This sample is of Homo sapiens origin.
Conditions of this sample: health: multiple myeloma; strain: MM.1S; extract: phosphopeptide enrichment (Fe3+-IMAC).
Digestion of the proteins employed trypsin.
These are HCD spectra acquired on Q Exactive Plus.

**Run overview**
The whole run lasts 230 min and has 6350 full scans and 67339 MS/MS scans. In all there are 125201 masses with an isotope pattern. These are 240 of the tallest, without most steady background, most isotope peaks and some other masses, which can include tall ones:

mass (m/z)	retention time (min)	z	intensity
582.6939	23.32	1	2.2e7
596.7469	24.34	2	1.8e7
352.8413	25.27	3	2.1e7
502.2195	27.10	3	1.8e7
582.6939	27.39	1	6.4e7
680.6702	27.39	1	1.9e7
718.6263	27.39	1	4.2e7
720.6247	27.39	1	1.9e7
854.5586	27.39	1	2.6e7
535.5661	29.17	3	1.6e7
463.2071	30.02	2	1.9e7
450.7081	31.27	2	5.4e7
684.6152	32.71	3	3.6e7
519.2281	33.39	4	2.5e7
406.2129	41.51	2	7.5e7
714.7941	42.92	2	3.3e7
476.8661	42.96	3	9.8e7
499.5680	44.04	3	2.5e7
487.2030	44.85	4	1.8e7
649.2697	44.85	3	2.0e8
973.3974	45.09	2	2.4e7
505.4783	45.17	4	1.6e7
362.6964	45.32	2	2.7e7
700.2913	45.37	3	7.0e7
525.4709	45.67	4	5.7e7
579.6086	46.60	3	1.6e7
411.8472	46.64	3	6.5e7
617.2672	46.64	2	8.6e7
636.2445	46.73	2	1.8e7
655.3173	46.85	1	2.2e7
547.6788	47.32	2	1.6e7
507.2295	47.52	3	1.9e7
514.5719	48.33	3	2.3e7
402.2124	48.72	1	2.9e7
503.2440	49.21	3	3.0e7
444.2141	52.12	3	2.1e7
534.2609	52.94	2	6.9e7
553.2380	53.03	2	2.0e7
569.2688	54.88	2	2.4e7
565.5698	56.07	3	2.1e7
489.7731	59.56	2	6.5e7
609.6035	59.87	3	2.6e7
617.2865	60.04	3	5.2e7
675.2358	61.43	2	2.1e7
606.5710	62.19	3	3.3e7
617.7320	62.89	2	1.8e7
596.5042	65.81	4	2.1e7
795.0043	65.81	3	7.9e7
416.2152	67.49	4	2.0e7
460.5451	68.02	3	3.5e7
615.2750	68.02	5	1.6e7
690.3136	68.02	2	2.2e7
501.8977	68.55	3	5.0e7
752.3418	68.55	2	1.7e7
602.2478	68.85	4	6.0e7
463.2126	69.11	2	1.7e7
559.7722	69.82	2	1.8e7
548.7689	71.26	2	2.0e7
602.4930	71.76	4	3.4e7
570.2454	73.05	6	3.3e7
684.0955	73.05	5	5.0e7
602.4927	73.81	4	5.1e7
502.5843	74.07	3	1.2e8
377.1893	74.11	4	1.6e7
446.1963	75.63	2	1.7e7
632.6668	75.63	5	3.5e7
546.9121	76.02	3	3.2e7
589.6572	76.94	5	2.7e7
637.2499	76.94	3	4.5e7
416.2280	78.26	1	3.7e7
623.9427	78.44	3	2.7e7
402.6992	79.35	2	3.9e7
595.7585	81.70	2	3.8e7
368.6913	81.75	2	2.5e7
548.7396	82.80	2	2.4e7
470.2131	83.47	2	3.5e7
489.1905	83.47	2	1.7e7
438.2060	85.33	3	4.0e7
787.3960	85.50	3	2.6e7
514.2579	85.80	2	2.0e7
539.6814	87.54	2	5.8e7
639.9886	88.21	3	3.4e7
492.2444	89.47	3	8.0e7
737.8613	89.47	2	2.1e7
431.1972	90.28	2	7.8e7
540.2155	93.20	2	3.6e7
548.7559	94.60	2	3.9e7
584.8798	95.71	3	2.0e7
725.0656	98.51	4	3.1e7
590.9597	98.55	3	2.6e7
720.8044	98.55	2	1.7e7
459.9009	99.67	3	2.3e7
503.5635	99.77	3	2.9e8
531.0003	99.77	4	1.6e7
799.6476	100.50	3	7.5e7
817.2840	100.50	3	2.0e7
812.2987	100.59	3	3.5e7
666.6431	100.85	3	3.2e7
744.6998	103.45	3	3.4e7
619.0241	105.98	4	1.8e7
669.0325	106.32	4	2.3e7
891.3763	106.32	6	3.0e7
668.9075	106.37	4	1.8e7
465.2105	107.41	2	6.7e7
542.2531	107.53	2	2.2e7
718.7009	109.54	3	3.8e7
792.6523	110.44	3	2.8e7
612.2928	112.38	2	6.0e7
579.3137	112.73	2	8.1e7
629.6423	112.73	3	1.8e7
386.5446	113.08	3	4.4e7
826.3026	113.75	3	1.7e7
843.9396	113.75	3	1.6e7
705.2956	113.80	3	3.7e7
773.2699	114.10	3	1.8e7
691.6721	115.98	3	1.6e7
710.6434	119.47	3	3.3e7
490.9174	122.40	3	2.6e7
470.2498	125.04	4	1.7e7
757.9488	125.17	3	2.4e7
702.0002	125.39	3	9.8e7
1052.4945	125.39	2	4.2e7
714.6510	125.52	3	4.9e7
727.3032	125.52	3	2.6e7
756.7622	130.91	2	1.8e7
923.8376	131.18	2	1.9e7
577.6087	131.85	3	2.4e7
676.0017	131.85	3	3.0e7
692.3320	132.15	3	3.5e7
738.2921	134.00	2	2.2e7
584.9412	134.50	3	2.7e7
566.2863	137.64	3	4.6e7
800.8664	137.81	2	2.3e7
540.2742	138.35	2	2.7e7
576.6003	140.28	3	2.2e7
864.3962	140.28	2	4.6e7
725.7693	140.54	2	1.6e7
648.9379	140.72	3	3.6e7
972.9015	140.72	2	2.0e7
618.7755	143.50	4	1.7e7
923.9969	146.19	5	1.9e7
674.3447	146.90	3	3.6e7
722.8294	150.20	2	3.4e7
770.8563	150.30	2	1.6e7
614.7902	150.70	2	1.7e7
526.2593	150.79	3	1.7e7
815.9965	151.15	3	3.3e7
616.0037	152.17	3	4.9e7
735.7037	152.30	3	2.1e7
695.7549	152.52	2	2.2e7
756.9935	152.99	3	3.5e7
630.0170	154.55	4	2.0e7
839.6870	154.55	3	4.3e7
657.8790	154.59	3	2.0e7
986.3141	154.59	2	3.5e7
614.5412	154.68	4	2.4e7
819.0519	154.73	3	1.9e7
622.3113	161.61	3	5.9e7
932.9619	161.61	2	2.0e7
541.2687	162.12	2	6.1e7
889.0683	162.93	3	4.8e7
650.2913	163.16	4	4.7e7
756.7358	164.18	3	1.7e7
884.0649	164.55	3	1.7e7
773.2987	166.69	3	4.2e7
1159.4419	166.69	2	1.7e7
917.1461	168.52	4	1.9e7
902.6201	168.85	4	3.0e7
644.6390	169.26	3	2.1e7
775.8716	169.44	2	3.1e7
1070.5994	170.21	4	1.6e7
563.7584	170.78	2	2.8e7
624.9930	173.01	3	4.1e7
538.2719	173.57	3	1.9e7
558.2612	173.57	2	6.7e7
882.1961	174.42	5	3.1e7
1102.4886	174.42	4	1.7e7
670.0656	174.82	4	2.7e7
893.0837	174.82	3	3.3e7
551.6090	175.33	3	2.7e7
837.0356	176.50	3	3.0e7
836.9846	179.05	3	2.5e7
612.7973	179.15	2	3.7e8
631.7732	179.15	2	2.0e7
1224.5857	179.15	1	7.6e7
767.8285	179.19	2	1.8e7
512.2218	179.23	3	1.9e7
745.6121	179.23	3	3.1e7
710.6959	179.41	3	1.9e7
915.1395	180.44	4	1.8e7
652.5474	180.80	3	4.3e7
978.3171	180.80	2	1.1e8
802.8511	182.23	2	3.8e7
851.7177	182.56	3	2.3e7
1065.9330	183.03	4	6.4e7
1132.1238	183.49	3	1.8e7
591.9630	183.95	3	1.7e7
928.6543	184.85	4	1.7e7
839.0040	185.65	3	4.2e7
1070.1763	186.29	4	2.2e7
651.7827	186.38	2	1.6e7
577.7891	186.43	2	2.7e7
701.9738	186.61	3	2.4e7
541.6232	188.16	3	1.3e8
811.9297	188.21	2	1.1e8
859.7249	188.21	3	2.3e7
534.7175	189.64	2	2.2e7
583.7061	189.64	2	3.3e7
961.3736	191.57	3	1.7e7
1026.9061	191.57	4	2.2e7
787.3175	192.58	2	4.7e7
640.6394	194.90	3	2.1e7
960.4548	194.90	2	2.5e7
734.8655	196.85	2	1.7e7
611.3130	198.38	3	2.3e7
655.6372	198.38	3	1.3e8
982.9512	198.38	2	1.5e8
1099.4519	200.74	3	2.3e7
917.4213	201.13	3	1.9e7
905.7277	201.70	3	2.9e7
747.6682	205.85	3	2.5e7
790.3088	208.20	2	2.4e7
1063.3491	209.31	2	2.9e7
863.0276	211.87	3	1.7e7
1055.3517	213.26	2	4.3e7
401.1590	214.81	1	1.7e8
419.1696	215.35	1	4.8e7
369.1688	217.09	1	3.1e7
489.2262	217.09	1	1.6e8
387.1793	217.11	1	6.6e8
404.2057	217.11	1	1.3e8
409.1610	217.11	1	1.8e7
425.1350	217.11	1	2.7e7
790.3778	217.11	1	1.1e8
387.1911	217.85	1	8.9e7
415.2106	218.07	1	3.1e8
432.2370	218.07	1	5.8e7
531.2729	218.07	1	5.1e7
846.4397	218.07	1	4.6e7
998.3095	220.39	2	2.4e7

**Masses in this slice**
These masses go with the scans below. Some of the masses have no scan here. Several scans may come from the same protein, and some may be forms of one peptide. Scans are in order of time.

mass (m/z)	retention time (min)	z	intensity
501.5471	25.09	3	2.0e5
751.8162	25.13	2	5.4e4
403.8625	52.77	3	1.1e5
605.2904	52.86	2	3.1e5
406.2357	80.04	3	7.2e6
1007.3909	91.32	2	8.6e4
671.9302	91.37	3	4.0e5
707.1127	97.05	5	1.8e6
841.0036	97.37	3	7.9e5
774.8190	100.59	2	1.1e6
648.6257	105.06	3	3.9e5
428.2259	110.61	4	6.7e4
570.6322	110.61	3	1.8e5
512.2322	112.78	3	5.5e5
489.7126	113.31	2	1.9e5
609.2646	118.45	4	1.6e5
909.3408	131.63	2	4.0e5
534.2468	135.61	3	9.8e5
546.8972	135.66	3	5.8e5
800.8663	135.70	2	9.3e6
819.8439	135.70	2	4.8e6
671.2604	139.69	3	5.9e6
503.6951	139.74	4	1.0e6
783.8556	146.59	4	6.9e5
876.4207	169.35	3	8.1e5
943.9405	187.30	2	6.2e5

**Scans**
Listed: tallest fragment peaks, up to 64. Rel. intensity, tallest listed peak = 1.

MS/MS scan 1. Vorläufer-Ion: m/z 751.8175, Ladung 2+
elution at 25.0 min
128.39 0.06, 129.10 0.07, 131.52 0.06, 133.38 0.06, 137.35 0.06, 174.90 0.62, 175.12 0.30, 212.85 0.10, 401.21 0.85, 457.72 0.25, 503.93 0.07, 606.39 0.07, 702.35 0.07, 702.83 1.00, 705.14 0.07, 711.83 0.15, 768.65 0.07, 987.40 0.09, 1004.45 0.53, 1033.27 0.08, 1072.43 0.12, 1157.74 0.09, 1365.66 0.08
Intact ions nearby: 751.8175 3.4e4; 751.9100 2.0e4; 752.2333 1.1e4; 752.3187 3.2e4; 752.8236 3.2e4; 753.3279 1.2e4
Annotation: {"y1 +R": 175.12, "y3 +PE": 401.21, "b7": 987.40, "b8-98": 1004.45, "p-98^2": 702.83}
ID: RKYQEDS[Phospho]DPER [very likely]
Source protein: RNA demethylase ALKBH5 (ALKBH5, Q6P6C2)

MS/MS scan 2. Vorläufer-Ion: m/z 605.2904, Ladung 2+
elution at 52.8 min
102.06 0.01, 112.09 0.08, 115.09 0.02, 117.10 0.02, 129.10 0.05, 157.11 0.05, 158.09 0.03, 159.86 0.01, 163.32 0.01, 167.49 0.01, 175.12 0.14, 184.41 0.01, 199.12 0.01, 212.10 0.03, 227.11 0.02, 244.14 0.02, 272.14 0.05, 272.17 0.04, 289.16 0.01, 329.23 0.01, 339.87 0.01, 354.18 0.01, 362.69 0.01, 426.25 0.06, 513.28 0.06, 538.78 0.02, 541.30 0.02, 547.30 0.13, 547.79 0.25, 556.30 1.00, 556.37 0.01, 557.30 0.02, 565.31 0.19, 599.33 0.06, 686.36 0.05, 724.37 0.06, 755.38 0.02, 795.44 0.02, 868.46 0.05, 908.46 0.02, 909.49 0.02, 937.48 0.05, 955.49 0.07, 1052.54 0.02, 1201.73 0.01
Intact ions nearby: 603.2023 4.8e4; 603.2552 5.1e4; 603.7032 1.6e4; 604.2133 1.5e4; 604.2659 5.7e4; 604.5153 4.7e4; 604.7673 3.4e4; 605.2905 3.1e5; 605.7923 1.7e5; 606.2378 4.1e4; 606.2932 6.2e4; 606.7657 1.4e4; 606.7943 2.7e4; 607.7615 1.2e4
Annotation: {"y1 +R": 175.12, "y2 +N": 289.16, "y5 +PNV": 599.33, "y6 +S": 686.36, "b2 +RS": 244.14, "y1-18": 157.11, "y1-17": 158.09, "y2-17": 272.14, "y7-98": 755.38, "y8-98": 868.46, "y9-98": 955.49, "b2-17": 227.11, "b4-98": 426.25, "b5-98": 513.28, "b7-98": 724.37, "b7-98^2": 362.69, "b9-98": 937.48, "a3": 329.23, "p-98^2": 556.30, "int(PN)": 212.10, "immonium R-17": 112.09}
ID: RSIS[Phospho]SPNVNR [very likely]
Source protein: Kinesin-like protein KIF13B (KIF13B, Q9NQT8)

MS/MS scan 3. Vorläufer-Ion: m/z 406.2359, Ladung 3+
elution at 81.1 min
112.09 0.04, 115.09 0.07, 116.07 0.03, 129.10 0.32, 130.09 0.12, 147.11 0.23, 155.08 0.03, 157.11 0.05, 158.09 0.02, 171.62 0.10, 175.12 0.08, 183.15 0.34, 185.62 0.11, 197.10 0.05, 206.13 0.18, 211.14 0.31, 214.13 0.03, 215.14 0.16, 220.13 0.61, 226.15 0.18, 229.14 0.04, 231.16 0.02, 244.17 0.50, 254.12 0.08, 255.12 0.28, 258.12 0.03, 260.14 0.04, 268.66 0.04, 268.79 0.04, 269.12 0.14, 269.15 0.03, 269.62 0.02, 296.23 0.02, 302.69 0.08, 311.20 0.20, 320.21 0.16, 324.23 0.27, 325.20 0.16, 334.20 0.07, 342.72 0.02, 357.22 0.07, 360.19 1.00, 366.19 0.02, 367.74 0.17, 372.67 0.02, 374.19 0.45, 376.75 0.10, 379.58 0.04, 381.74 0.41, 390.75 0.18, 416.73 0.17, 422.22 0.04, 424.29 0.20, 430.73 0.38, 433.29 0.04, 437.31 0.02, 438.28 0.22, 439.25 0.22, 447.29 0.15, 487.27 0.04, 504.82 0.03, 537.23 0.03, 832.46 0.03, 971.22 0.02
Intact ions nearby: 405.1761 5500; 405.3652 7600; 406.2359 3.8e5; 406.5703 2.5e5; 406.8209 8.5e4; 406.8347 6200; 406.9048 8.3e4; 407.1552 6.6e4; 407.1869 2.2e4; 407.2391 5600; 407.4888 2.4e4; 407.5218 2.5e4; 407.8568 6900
Annotation: {"y1 +K": 147.11, "y2 +P": 244.17, "b2 +GR": 214.13, "b3^2 +R": 185.62, "b4 +S[Phospho]": 537.23, "b4^2": 269.12, "b6^2 +PI": 374.19, "b7^2 +L": 430.73, "b8^2 +L": 487.27, "y1-18": 129.10, "y1-17": 130.09, "y2-18": 226.15, "b2-17": 197.10, "b4-98": 439.25, "b4-98^2": 220.13, "b5-98^2": 268.66, "b6-98^2": 325.20, "b7-98^2": 381.74, "b8-98^2": 438.28, "int(PIL)": 324.23, "int(PILL)": 437.31, "immonium R-17": 112.09}
ID: GRRS[Phospho]PILLPK [near certain]
Source protein: Protein bicaudal D homolog 2 (BICD2, Q8TD16)

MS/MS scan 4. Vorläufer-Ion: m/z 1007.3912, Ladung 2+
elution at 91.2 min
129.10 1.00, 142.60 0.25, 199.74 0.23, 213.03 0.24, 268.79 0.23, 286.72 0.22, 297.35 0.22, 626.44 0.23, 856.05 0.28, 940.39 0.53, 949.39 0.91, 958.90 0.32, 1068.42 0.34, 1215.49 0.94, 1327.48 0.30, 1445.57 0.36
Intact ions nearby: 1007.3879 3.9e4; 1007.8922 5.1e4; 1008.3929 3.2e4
Annotation: {"y9": 1068.42, "y10 +F": 1215.49, "y12 +TE": 1445.57}
ID: KSS[Phospho]ADTEFSDEC[Carbamidomethyl]TTAER [long shot] or KS[Phospho]SADTEFSDEC[Carbamidomethyl]TTAER [long shot]
The fragments leave the site open.
Source protein: 3'-5' RNA helicase YTHDC2 (YTHDC2, Q9H6S0), if the peptide is right

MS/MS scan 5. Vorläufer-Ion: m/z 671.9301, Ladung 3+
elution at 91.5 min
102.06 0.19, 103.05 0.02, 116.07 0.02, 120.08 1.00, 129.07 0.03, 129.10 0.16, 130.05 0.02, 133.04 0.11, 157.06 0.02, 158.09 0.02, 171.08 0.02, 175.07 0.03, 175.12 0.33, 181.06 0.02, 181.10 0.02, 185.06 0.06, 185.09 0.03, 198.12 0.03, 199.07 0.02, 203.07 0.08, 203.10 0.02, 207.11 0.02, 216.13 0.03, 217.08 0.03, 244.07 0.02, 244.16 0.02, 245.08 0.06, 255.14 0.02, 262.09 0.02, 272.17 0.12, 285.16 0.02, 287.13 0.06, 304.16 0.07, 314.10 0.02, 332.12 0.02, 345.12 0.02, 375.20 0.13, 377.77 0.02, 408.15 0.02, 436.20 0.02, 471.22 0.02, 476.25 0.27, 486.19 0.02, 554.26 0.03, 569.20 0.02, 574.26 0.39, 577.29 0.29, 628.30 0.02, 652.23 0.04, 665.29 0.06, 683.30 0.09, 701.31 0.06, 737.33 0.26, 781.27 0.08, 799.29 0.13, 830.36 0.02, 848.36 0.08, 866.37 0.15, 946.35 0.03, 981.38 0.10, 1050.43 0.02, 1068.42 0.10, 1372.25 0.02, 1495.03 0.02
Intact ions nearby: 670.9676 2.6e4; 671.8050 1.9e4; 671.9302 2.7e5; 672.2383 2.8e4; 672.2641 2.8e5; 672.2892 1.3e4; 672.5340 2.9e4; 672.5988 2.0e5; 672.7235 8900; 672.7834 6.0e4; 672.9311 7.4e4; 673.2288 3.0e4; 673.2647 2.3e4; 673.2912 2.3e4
Annotation: {"y1 +R": 175.12, "y2 +E": 304.16, "y3 +A": 375.20, "y4 +T": 476.25, "y5 +T": 577.29, "y6 +C[Carbamidomethyl]": 737.33, "y7 +E": 866.37, "y8 +D": 981.38, "y9 +S": 1068.42, "b2 +KS": 216.13, "b5 +S[Phospho]AD": 569.20, "b7 +TE": 799.29, "b8 +F": 946.35, "y1-17": 158.09, "y2-17": 287.13, "y7-18": 848.36, "b2-18": 198.12, "b3-98": 285.16, "b5-98": 471.22, "b6-18": 652.23, "b7-98": 701.31, "b7-18": 781.27, "b10-98": 1050.43, "int(SD-28)": 175.07, "int(SD-18)": 185.06, "int(TT-18)": 185.09, "int(DT-18)": 199.07, "int(SD)": 203.07, "int(TT)": 203.10, "int(DT)": 217.08, "int(C[Carbamidomethyl]T-18)": 244.07, "int(DE)": 245.08, "int(C[Carbamidomethyl]T)": 262.09, "immonium E": 102.06, "immonium F": 120.08, "immonium C(cam)": 133.04}
ID: KSS[Phospho]ADTEFSDEC[Carbamidomethyl]TTAER [very likely] or KS[Phospho]SADTEFSDEC[Carbamidomethyl]TTAER [long shot]
The fragments leave the site open.
Source protein: 3'-5' RNA helicase YTHDC2 (YTHDC2, Q9H6S0)

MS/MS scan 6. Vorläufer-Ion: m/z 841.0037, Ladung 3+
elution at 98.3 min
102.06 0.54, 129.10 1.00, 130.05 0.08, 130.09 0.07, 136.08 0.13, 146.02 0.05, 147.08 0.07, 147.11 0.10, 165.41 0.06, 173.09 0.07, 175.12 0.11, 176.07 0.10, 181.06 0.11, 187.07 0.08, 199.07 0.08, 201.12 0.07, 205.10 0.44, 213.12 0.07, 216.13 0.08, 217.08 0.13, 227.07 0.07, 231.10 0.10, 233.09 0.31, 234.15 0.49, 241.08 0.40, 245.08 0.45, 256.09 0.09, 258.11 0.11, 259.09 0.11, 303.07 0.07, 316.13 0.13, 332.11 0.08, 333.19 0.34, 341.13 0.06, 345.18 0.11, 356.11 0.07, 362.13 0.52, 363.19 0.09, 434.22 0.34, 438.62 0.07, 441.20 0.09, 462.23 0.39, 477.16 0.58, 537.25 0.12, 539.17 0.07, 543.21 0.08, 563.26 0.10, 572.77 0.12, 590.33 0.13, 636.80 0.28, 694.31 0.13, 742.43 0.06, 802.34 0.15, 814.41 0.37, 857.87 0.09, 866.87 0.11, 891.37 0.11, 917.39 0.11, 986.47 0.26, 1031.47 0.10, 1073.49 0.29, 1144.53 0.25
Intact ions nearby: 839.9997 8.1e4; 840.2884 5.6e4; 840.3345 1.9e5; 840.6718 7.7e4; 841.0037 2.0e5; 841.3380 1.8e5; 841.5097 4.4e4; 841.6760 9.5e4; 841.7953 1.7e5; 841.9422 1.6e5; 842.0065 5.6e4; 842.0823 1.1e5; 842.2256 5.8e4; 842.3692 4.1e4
Annotation: {"y1 +R": 175.12, "y3 +GT": 333.19, "y4 +E": 462.23, "y5 +K": 590.33, "y7 +SH": 814.41, "y9 +GD": 986.47, "y10 +S": 1073.49, "y10^2": 537.25, "y11 +A": 1144.53, "y11^2": 572.77, "y13^2 +GA": 636.80, "y14^2 +D": 694.31, "y16^2 +SE": 802.34, "y17^2 +E": 866.87, "y18^2 +T": 917.39, "y17-18^2": 857.87, "b2-98": 233.09, "b3-98": 362.13, "b4-98": 477.16, "a2": 303.07, "int(EG)": 187.07, "int(ES-18)": 199.07, "int(ES)": 217.08, "int(ED-18)": 227.07, "int(TE)": 231.10, "int(ED)": 245.08, "int(SED)": 332.11, "immonium E": 102.06, "immonium Y": 136.08}
ID: S[Phospho]YEDLTESEDGAASGDSHKEGTR [near certain]
Source protein: Vacuolar fusion protein MON1 homolog A (MON1A, Q86VX9)

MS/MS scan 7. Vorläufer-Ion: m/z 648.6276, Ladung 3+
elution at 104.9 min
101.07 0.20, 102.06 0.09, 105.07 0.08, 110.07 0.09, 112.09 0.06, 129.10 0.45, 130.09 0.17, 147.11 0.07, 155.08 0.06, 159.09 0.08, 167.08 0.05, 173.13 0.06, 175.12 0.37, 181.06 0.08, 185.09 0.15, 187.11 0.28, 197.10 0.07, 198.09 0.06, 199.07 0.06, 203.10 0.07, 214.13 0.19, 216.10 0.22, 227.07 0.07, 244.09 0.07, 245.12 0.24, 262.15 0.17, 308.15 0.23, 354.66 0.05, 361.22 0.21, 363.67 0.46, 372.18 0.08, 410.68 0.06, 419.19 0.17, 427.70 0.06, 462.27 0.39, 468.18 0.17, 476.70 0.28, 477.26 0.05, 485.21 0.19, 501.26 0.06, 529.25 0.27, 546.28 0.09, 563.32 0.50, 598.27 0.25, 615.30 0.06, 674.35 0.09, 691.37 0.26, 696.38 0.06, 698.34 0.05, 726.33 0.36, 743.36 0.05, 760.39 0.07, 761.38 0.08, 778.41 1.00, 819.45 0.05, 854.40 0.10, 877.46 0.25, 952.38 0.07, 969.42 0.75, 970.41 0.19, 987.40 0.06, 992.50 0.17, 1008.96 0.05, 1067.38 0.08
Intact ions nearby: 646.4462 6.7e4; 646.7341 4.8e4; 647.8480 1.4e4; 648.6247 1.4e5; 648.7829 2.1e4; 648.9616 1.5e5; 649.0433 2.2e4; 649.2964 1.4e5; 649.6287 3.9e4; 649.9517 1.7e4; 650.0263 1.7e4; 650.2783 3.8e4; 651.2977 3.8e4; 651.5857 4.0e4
Annotation: {"y1 +R": 175.12, "y2 +S": 262.15, "y3 +V": 361.22, "y4 +T": 462.27, "y5 +T": 563.32, "y6 +Q": 691.37, "y7 +S": 778.41, "y8 +V": 877.46, "y9 +D": 992.50, "b2 +GR": 214.13, "b4 +WE": 529.25, "b7 +S[Phospho]QQ": 952.38, "b8 +D": 1067.38, "y2-17": 245.12, "y6-17": 674.35, "y7-18": 760.39, "y7-17": 761.38, "b2-17": 197.10, "b5-98": 598.27, "b6-98": 726.33, "b6-98^2": 363.67, "b7-98": 854.40, "b7-98^2": 427.70, "b8-98": 969.42, "b8-98^2": 485.21, "a4": 501.26, "int(TT-18)": 185.09, "int(VS)": 187.11, "int(SQ-18)": 198.09, "int(TT)": 203.10, "int(SQ)": 216.10, "int(QD)": 244.09, "immonium Q": 101.07, "immonium E": 102.06, "immonium R-17": 112.09, "immonium W": 159.09}
ID: GRWES[Phospho]QQDVSQTTVSR [near certain]
Source protein: Kinesin-like protein KIF13B (KIF13B, Q9NQT8)

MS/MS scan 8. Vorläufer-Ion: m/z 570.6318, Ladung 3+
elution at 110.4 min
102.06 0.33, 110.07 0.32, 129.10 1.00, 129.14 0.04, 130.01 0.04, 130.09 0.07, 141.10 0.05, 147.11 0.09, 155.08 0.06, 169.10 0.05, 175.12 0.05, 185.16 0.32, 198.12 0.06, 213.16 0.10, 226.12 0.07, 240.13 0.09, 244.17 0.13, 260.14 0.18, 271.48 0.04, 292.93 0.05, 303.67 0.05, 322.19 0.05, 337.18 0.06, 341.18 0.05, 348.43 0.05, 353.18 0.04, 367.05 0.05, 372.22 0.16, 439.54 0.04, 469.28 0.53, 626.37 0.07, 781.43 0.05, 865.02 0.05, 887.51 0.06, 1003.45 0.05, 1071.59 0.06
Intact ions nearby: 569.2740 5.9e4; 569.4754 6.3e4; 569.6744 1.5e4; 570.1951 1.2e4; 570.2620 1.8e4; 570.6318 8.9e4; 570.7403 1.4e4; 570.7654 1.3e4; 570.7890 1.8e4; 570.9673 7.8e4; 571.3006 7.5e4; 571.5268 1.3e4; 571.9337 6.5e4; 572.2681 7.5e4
Annotation: {"y1 +K": 147.11, "y3 +PQ": 372.22, "y4 +P": 469.28, "y5^2 +H": 303.67, "y8 +PAL": 887.51, "y10 +PS": 1071.59, "b2 +VL": 213.16, "y1-18": 129.10, "y1-17": 130.09, "a2": 185.16, "int(ALH)": 322.19, "int(PSPA)": 353.18, "immonium H": 110.07}
ID: VLMKS[Phospho]PSPALHPPQK [very likely] or VLMKSPS[Phospho]PALHPPQK [long shot]
The fragments leave the site open.
Source protein: 3'-5' RNA helicase YTHDC2 (YTHDC2, Q9H6S0)

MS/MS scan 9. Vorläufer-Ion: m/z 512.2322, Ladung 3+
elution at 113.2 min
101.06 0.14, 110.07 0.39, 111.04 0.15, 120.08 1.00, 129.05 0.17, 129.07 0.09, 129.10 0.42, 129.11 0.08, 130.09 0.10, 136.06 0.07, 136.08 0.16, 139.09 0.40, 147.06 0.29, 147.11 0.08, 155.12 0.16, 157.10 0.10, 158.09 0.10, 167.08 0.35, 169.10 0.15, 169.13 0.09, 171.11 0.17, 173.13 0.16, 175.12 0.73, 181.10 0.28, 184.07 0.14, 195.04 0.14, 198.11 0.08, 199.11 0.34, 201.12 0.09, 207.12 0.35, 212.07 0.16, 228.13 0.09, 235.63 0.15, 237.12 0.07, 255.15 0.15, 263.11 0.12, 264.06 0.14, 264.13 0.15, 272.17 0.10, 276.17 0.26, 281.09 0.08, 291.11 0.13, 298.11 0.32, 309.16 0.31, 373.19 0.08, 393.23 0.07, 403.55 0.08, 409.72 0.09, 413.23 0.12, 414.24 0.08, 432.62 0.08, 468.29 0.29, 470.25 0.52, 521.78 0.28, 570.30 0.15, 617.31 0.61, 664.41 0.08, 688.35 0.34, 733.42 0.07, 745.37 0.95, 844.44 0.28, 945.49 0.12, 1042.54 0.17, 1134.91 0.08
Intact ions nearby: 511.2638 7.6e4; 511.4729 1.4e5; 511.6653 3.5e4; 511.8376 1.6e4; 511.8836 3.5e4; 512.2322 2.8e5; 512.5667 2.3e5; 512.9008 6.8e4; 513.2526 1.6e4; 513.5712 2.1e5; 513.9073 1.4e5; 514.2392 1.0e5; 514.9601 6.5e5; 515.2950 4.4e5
Annotation: {"y1 +R": 175.12, "y2 +T": 276.17, "y3 +H": 413.23, "y3^2": 207.12, "y4 +G": 470.25, "y4^2": 235.63, "y5 +F": 617.31, "y5^2": 309.16, "y6 +A": 688.35, "y7 +G": 745.37, "y7^2": 373.19, "y8 +V": 844.44, "y9 +T": 945.49, "y10 +P": 1042.54, "y10^2": 521.78, "y11^2 +P": 570.30, "y1-17": 158.09, "y3-18^2": 198.11, "b2-17": 212.07, "b3-98": 298.11, "int(GA)": 129.07, "int(VG-28)": 129.10, "int(VG)": 157.10, "int(PT-28)": 171.11, "int(TV-28)": 173.13, "int(PT-18)": 181.10, "int(PT)": 199.11, "int(TV)": 201.12, "int(VGA)": 228.13, "immonium H": 110.07, "immonium F": 120.08}
ID: NNS[Phospho]PPTVGAFGHTR [near certain]
Source protein: Ankyrin repeat and LEM domain-containing protein 2 (ANKLE2, Q86XL3)

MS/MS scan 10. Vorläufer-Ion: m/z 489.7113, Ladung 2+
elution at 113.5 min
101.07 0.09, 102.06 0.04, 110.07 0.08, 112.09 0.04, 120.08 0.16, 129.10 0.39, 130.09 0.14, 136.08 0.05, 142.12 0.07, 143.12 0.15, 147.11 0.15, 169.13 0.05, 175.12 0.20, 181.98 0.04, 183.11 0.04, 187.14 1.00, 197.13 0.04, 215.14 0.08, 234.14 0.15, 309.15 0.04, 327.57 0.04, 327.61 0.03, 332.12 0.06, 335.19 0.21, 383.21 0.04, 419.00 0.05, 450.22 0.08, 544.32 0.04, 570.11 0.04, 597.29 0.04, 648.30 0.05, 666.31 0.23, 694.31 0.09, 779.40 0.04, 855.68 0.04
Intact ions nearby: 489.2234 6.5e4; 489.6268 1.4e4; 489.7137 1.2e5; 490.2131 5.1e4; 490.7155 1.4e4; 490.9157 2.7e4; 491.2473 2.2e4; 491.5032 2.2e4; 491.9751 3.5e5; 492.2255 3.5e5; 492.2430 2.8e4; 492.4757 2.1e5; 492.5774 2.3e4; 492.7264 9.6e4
Annotation: {"y1 +K": 147.11, "y2 +S": 234.14, "y3 +T": 335.19, "y4 +D": 450.22, "y5 +F": 597.29, "b2 +TL": 215.14, "y1-18": 129.10, "y1-17": 130.09, "y6-98": 666.31, "b2-18": 197.13, "a2": 187.14, "immonium F": 120.08}
ID: TLS[Phospho]FDTSK [near certain]
Source protein: Rab11 family-interacting protein 2 (RAB11FIP2, Q7L804)

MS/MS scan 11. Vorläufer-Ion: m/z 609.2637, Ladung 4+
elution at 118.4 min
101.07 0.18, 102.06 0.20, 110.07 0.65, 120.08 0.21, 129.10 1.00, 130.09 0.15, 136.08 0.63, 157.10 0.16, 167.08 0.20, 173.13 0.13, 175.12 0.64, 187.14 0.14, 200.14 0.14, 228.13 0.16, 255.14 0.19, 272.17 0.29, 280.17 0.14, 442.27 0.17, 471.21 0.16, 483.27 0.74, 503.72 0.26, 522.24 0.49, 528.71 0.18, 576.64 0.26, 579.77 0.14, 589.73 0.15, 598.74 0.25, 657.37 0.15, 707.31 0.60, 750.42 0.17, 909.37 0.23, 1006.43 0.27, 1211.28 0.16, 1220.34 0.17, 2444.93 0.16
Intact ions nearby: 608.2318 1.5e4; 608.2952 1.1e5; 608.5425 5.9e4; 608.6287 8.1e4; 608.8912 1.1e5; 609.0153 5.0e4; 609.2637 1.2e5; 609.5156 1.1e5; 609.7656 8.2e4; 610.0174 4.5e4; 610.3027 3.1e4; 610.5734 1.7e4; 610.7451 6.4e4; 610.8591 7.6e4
Annotation: {"y1 +R": 175.12, "y4 +SME": 522.24, "y6 +GQ": 707.31, "y8 +SD": 909.37, "y9 +P": 1006.43, "y9^2": 503.72, "b7^2": 471.21, "b8^2 +D": 528.71, "b10-18^2": 598.74, "immonium Q": 101.07, "immonium E": 102.06}
ID: KRS[Phospho]SEC[Carbamidomethyl]LDGTLTPSDGQSMER [toss-up] or KRSS[Phospho]EC[Carbamidomethyl]LDGTLTPSDGQSMER [long shot] or KRSSEC[Carbamidomethyl]LDGTLT[Phospho]PSDGQSMER [long shot]
The fragments leave the site open.
Source protein: Vacuolar fusion protein MON1 homolog A (MON1A, Q86VX9)

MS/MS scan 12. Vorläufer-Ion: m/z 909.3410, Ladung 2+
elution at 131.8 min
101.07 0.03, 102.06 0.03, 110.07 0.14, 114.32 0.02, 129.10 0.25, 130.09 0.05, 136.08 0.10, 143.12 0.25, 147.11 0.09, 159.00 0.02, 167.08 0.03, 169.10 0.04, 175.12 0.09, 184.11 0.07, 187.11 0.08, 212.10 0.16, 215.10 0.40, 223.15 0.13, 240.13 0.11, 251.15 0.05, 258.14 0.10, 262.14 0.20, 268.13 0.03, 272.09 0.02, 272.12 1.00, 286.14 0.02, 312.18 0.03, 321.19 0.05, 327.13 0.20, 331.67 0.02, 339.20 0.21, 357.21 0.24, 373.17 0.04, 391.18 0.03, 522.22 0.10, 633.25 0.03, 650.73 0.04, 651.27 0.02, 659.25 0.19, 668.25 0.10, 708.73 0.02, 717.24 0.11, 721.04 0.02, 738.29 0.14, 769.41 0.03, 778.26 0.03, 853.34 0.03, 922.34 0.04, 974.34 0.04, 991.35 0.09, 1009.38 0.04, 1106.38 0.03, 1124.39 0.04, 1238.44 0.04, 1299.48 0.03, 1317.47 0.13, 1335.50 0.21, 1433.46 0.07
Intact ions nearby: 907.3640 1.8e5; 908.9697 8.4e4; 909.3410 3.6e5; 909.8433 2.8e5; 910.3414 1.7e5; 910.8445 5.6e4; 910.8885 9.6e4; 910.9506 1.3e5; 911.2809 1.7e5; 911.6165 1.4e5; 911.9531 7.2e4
Annotation: {"y1 +K": 147.11, "y2 +D": 262.14, "y3 +E": 391.18, "y4 +M": 522.22, "y5 +E": 651.27, "y6 +S": 738.29, "y7 +D": 853.34, "y12": 1433.46, "y12^2": 717.24, "b2 +VD": 215.10, "b3 +G": 272.12, "y1-18": 129.10, "y1-17": 130.09, "y3-18": 373.17, "y5-18": 633.25, "y8-98": 922.34, "y9-98": 1009.38, "y10-98": 1124.39, "y11-98": 1238.44, "y12-98": 1335.50, "y12-98^2": 668.25, "y12-17^2": 708.73, "a2": 187.11, "int(PN-28)": 184.11, "int(PN)": 212.10, "int(DGI)": 286.14, "int(PND)": 327.13, "immonium E": 102.06}
ID: VDGIPNDSS[Phospho]DSEMEDK [toss-up] or VDGIPNDS[Phospho]SDSEMEDK [toss-up]
The fragments leave the site open.
Source protein: 3'-5' RNA helicase YTHDC2 (YTHDC2, Q9H6S0)

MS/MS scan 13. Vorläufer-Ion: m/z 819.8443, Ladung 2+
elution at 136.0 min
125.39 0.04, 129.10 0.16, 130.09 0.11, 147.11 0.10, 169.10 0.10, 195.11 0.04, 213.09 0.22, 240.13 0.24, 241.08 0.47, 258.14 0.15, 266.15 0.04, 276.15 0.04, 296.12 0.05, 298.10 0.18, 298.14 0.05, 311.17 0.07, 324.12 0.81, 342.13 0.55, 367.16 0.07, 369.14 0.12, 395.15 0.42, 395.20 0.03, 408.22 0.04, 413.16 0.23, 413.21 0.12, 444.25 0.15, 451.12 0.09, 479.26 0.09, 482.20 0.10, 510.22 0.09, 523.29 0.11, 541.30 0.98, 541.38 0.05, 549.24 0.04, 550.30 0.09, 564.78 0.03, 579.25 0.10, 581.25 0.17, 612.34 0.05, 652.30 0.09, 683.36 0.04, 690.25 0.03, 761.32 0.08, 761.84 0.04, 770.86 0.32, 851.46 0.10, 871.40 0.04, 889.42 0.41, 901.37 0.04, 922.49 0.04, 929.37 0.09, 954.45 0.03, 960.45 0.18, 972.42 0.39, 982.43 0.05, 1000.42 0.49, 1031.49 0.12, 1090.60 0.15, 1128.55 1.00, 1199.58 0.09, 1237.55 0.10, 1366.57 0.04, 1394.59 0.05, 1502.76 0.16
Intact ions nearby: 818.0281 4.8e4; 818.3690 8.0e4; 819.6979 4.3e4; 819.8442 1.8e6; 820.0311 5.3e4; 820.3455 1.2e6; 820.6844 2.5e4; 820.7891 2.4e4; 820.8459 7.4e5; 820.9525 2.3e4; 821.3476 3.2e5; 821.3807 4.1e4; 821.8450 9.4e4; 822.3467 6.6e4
Annotation: {"y1 +K": 147.11, "y2 +E": 276.15, "y4 +PA": 444.25, "y5 +P": 541.30, "y6 +A": 612.34, "y7 +A": 683.36, "y9 +PA": 851.46, "y10 +A": 922.49, "y12 +PA": 1090.60, "y1-18": 129.10, "y1-17": 130.09, "y2-18": 258.14, "y5-18": 523.29, "b4-98": 451.12, "b7-98": 690.25, "b10-98": 929.37, "b11-98": 1000.42, "b15-98": 1394.59, "p-98^2": 770.86, "int(APA)": 240.13, "int(APP)": 266.15, "int(PAE)": 298.14, "int(APAA)": 311.17, "int(PAAPA)": 408.22, "int(PAAPAA)": 479.26}
ID: S[Phospho]ET[Phospho]APAAPAAAPPAEK [near certain]
Source protein: Histone H1.2 (H1-2, P16403)

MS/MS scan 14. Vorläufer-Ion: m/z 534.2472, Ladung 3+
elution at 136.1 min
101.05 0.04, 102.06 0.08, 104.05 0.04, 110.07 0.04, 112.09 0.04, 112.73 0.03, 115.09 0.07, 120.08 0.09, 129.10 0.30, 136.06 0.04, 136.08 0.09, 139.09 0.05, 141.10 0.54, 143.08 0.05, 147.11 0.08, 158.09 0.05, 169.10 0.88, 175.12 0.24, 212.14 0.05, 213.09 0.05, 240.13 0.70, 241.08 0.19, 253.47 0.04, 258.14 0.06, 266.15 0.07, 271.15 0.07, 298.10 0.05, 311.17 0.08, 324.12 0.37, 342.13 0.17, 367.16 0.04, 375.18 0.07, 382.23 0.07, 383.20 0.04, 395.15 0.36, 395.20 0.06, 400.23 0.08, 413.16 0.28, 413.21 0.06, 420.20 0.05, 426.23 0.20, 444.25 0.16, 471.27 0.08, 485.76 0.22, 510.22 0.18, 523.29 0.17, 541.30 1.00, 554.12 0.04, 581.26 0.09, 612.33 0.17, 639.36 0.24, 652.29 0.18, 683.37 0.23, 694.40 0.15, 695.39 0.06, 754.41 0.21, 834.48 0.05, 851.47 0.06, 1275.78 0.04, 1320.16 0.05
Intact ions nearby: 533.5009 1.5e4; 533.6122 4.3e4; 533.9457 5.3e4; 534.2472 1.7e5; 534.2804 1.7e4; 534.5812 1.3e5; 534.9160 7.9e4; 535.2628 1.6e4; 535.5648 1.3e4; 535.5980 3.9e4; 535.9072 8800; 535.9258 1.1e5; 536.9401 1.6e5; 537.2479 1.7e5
Relative to scan 13, the neutral mass is about 37.95 Da lighter. Shared peaks include scan 13's y1, y4, y5, y6, y7 and y9.
Annotation: {"y1 +K": 147.11, "y4 +PAE": 444.25, "y5 +P": 541.30, "y5^2": 271.15, "y6 +A": 612.33, "y7 +A": 683.37, "y8 +A": 754.41, "y9 +P": 851.47, "y9^2": 426.23, "y1-18": 129.10, "y2-18": 258.14, "y5-18": 523.29, "b2-98": 241.08, "b3-98": 342.13, "b5-98": 510.22, "b6-98": 581.26, "b7-98": 652.29, "int(APA)": 240.13, "int(APP)": 266.15, "int(APAA)": 311.17, "immonium E": 102.06}
ID: [Acetyl]-S[Phospho]ETAPAAPAAAPPAEK [likely] or [Acetyl]-SET[Phospho]APAAPAAAPPAEK [long shot]
The fragments leave the site open.
Source protein: Histone H1.2 (H1-2, P16403)

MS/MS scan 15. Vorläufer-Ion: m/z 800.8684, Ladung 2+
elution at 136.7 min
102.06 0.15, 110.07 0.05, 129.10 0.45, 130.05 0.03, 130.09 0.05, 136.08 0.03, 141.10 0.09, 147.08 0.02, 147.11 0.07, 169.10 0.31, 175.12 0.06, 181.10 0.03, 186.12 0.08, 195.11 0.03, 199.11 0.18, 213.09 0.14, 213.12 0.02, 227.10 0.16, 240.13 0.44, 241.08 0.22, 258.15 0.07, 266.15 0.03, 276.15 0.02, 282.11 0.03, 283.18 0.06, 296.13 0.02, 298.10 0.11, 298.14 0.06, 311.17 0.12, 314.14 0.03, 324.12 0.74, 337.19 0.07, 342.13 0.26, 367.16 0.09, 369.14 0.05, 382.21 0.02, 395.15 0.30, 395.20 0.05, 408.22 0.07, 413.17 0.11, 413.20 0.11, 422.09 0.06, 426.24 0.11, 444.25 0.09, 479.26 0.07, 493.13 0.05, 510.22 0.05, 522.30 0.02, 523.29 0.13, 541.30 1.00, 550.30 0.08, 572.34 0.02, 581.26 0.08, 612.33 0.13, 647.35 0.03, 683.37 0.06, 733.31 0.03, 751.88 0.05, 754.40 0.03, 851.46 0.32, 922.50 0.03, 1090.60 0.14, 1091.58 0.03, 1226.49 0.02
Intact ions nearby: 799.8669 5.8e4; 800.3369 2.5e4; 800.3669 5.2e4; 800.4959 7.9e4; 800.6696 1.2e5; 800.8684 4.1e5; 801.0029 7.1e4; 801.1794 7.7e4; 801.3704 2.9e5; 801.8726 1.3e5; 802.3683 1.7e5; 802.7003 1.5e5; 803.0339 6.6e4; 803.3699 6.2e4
Relative to scan 13, this peptide measures about 37.95 Da lighter. Shared peaks include scan 13's y1, y2, y4, y5, y6, y7, y9 and y10.
Annotation: {"y1 +K": 147.11, "y2 +E": 276.15, "y4 +PA": 444.25, "y5 +P": 541.30, "y6 +A": 612.33, "y7 +A": 683.37, "y8 +A": 754.40, "y9 +P": 851.46, "y9^2": 426.24, "y10 +A": 922.50, "y1-18": 129.10, "y1-17": 130.09, "y2-18": 258.15, "y5-18": 523.29, "b2-98": 241.08, "b3-98": 342.13, "b3-18": 422.09, "b4-98": 413.17, "b4-18": 493.13, "b5-98": 510.22, "b6-98": 581.26, "p-98^2": 751.88, "int(AP-28)": 141.10, "int(AP)": 169.10, "int(PP)": 195.11, "int(APA)": 240.13, "int(APP)": 266.15, "int(PAE)": 298.14, "int(APAA)": 311.17, "int(PAAP)": 337.19, "int(PPAE)": 395.20, "int(PAAPA)": 408.22, "int(PAAPAA)": 479.26, "immonium E": 102.06}
ID: [Acetyl]-S[Phospho]ETAPAAPAAAPPAEK [very likely] or [Acetyl]-SET[Phospho]APAAPAAAPPAEK [long shot]
The fragments leave the site open.
Source protein: Histone H1.2 (H1-2, P16403)

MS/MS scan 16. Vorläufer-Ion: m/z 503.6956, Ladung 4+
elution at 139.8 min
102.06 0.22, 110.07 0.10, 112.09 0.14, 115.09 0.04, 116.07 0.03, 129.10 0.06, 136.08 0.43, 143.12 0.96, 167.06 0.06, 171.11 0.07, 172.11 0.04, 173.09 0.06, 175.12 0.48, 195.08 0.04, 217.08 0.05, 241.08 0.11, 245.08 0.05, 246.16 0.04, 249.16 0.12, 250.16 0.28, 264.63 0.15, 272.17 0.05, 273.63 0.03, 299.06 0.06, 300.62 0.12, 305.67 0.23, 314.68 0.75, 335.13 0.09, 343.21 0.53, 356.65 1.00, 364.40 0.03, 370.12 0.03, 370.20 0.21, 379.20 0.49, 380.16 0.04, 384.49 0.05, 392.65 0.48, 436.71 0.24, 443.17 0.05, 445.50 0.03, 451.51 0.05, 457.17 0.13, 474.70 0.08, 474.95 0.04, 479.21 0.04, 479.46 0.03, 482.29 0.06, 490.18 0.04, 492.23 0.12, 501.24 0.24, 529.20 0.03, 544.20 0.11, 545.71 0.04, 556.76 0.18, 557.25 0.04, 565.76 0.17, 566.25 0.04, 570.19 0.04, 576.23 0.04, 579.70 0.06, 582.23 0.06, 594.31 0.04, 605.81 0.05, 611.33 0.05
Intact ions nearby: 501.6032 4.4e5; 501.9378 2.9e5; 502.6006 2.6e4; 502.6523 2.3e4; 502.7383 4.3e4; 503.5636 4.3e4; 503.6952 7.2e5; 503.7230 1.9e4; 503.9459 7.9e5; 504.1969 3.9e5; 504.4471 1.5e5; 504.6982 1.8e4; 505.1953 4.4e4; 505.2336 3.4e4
Annotation: no ion series assigned
ID: no confident match

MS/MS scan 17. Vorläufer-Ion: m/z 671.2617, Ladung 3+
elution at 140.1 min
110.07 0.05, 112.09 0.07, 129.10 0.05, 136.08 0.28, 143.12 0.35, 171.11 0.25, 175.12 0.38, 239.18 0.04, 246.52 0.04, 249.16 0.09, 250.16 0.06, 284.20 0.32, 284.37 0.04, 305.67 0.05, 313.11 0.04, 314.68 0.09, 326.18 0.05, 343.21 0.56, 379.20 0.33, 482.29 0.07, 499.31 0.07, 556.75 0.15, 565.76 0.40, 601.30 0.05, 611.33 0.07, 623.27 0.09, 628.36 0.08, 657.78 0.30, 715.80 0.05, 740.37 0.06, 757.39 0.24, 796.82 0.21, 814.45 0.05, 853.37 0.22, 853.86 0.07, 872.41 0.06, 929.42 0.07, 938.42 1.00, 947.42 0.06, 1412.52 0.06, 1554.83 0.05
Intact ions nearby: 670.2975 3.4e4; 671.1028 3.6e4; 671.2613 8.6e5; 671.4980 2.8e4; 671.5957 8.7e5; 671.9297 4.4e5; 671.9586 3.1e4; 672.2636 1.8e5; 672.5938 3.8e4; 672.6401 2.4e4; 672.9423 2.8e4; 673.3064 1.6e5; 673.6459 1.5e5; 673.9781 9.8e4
Annotation: no ion series assigned
ID: none found

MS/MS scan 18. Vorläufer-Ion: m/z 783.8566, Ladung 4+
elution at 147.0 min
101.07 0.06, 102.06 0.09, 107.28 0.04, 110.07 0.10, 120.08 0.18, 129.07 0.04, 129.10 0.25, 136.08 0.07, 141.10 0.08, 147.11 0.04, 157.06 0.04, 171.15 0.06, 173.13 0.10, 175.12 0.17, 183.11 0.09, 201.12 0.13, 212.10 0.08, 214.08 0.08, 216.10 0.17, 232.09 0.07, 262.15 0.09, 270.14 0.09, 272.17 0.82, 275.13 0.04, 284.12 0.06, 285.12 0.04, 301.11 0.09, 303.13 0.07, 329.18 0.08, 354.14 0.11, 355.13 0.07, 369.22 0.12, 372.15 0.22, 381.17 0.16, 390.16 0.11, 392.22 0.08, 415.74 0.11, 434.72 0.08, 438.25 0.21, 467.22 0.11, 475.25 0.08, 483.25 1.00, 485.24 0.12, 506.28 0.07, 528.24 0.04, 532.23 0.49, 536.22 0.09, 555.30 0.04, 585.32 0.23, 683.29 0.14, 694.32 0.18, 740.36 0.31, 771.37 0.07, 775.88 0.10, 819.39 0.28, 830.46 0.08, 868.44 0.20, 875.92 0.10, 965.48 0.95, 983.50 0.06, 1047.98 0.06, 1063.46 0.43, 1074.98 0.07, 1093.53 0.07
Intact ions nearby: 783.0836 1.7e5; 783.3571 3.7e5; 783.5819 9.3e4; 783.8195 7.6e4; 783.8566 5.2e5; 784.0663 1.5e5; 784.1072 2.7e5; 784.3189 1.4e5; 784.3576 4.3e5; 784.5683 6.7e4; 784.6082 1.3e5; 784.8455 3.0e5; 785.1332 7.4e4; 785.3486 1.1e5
Annotation: {"y1 +R": 175.12, "y2 +S": 262.15, "y13^2": 740.36, "y14^2 +A": 775.88, "y15^2 +S": 819.39, "y19^2": 1047.98, "b2-17": 183.11, "immonium E": 102.06, "immonium H": 110.07, "immonium F": 120.08}
ID: KALDS[Phospho]NSLENDDLSAPGREPGHFNPESR [toss-up] or KALDSNS[Phospho]LENDDLSAPGREPGHFNPESR [toss-up]
The fragments leave the site open.
Source protein: Leucine-rich repeat flightless-interacting protein 1 (LRRFIP1, Q32MZ4)

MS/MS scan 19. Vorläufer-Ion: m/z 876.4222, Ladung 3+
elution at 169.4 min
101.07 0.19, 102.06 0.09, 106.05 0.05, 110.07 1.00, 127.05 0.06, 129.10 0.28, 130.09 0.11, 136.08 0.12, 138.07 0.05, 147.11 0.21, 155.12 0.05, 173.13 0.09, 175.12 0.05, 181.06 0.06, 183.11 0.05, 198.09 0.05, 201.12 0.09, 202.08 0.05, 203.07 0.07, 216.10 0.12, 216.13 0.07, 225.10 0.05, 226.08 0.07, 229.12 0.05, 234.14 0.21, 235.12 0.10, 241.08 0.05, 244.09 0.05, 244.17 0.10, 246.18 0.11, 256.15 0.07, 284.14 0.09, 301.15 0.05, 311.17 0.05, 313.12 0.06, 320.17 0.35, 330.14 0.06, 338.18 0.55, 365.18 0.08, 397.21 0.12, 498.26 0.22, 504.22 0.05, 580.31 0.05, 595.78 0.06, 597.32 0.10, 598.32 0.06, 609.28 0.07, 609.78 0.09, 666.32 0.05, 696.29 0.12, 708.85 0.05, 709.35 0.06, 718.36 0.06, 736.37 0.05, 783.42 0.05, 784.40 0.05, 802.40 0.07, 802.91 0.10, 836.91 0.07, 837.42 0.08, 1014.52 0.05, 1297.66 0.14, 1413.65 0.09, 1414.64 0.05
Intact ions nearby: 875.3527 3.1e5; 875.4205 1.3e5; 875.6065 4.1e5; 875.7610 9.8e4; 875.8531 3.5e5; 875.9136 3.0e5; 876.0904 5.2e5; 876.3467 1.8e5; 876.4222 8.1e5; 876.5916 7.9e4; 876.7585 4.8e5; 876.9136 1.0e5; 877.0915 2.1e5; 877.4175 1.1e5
Annotation: {"y1 +K": 147.11, "y2 +S": 234.14, "y3 +Y": 397.21, "y4 +T": 498.26, "y5 +V": 597.32, "y7 +SV": 783.42, "y11^2": 598.32, "y15^2": 802.40, "b2 +LS": 201.12, "y1-18": 129.10, "y1-17": 130.09, "y2-18": 216.13, "y16-98^2": 836.91, "b2-18": 183.11, "b3-18": 311.17, "a2": 173.13, "int(NSV)": 301.15, "int(SQN)": 330.14, "immonium Q": 101.07, "immonium H": 110.07, "immonium Y": 136.08, "y15^2 13C": 802.91, "y16-98^2 13C": 837.42}
ID: LSQNSVNLS[Phospho]PSSHANNLSVVTYSK via the M+1 peak [likely]
Source protein: Protein ILRUN (ILRUN, Q9H6K1), if the peptide is right

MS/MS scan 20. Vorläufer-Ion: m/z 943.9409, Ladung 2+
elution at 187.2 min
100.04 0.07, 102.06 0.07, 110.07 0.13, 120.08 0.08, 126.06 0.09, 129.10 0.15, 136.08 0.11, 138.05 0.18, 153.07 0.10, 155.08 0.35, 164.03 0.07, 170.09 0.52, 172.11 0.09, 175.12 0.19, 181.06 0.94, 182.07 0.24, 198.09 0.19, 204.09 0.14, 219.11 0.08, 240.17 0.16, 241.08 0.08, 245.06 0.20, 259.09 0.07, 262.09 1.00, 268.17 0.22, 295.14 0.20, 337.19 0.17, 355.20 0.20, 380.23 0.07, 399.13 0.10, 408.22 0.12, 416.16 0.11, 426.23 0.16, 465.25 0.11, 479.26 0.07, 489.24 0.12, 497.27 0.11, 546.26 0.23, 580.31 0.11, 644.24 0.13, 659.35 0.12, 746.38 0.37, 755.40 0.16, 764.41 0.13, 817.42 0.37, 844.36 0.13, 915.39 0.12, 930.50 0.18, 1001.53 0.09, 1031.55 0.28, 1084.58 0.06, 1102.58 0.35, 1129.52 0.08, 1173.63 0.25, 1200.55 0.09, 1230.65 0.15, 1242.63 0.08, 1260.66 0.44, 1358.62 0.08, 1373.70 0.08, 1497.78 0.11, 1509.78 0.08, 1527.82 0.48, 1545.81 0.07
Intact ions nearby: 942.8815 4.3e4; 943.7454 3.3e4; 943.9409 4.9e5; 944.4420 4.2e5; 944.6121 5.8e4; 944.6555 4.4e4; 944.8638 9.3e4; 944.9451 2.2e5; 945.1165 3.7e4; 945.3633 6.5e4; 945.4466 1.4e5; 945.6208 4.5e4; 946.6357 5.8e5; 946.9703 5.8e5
Annotation: {"y1 +R": 175.12, "y6": 644.24, "y8 +SL": 844.36, "y9 +A": 915.39, "y11 +TL": 1129.52, "y12 +A": 1200.55, "y14 +SA": 1358.62, "b2 +NM[Oxidation]": 262.09, "b4 +PG": 416.16, "y5-98": 489.24, "y6-98": 546.26, "y7-98": 659.35, "y8-98": 746.38, "y9-98": 817.42, "y10-98": 930.50, "y11-98": 1031.55, "y12-98": 1102.58, "y13-98": 1173.63, "y14-98": 1260.66, "y17-98": 1527.82, "y17-98^2": 764.41, "b2-64": 198.09, "b2-17": 245.06, "b3-64": 295.14, "b4-17": 399.13, "b5-64": 465.25, "int(PG)": 155.08, "int(PGL)": 268.17, "int(PGLS)": 355.20, "int(PGLSA)": 426.23, "int(PGLSAA)": 497.27}
ID: NM[Oxidation]PGLSAATLASLGGTSS[Phospho]R [toss-up] or NM[Oxidation]PGLSAATLASLGGTS[Phospho]SR [long shot] or NM[Oxidation]PGLSAATLASLGGT[Phospho]SSR [long shot]
The fragments leave the site open.
Source protein: Leucine-rich repeat flightless-interacting protein 1 (LRRFIP1, Q32MZ4)

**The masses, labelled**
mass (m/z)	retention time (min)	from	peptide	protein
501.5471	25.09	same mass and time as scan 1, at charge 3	RKYQEDS[Phospho]DPER	ALKBH5
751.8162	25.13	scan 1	RKYQEDS[Phospho]DPER	ALKBH5
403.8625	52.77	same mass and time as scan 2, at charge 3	RSIS[Phospho]SPNVNR	KIF13B
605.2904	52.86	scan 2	RSIS[Phospho]SPNVNR	KIF13B
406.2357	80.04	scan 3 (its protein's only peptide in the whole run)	GRRS[Phospho]PILLPK	BICD2 (rests on one peptide)
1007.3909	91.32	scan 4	KSS[Phospho]ADTEFSDEC[Carbamidomethyl]TTAER (only a guess)	YTHDC2, if the peptide is right
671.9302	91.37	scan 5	KSS[Phospho]ADTEFSDEC[Carbamidomethyl]TTAER (site uncertain)	YTHDC2
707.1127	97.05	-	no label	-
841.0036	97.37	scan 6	S[Phospho]YEDLTESEDGAASGDSHKEGTR	MON1A
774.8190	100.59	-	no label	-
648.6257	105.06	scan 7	GRWES[Phospho]QQDVSQTTVSR	KIF13B
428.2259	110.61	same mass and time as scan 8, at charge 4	VLMKS[Phospho]PSPALHPPQK (site uncertain)	YTHDC2
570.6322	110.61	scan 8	VLMKS[Phospho]PSPALHPPQK (site uncertain)	YTHDC2
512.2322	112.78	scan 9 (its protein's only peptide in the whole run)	NNS[Phospho]PPTVGAFGHTR	ANKLE2 (rests on one peptide)
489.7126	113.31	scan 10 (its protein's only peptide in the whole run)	TLS[Phospho]FDTSK	RAB11FIP2 (rests on one peptide)
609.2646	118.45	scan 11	KRS[Phospho]SEC[Carbamidomethyl]LDGTLTPSDGQSMER (site uncertain)	MON1A
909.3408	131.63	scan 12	VDGIPNDSS[Phospho]DSEMEDK (site uncertain)	YTHDC2
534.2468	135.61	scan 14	[Acetyl]-S[Phospho]ETAPAAPAAAPPAEK (site uncertain)	H1-2
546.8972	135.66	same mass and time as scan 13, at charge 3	S[Phospho]ET[Phospho]APAAPAAAPPAEK	H1-2
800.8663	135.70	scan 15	[Acetyl]-S[Phospho]ETAPAAPAAAPPAEK (site uncertain)	H1-2
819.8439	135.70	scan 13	S[Phospho]ET[Phospho]APAAPAAAPPAEK	H1-2
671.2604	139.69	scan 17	no label	-
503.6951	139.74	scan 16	no label	-
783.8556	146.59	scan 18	KALDS[Phospho]NSLENDDLSAPGREPGHFNPESR (site uncertain)	LRRFIP1
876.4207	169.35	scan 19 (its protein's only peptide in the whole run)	LSQNSVNLS[Phospho]PSSHANNLSVVTYSK via the M+1 peak (uncertain)	ILRUN, if the peptide is right (rests on one peptide)
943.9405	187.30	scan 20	NM[Oxidation]PGLSAATLASLGGTSS[Phospho]R (site uncertain)	LRRFIP1

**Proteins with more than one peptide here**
- Scans 2 and 7: 2 peptides of Kinesin-like protein KIF13B (KIF13B, Q9NQT8). These scans cover residues 1378-1387 and 1406-1421 of its 1826 residues.
- Scans 5, 8 and 12: 3 peptides of 3'-5' RNA helicase YTHDC2 (YTHDC2, Q9H6S0). These scans cover residues 1082-1097 and 1200-1231 of its 1430 residues. Scan 4 may belong here too.
- Scans 6 and 11: 2 peptides of Vacuolar fusion protein MON1 homolog A (MON1A, Q86VX9). These scans cover residues 105-125 and 153-175 of its 652 residues.
- Scans 18 and 20: 2 peptides of Leucine-rich repeat flightless-interacting protein 1 (LRRFIP1, Q32MZ4). These scans cover residues 99-117 and 762-789 of its 808 residues.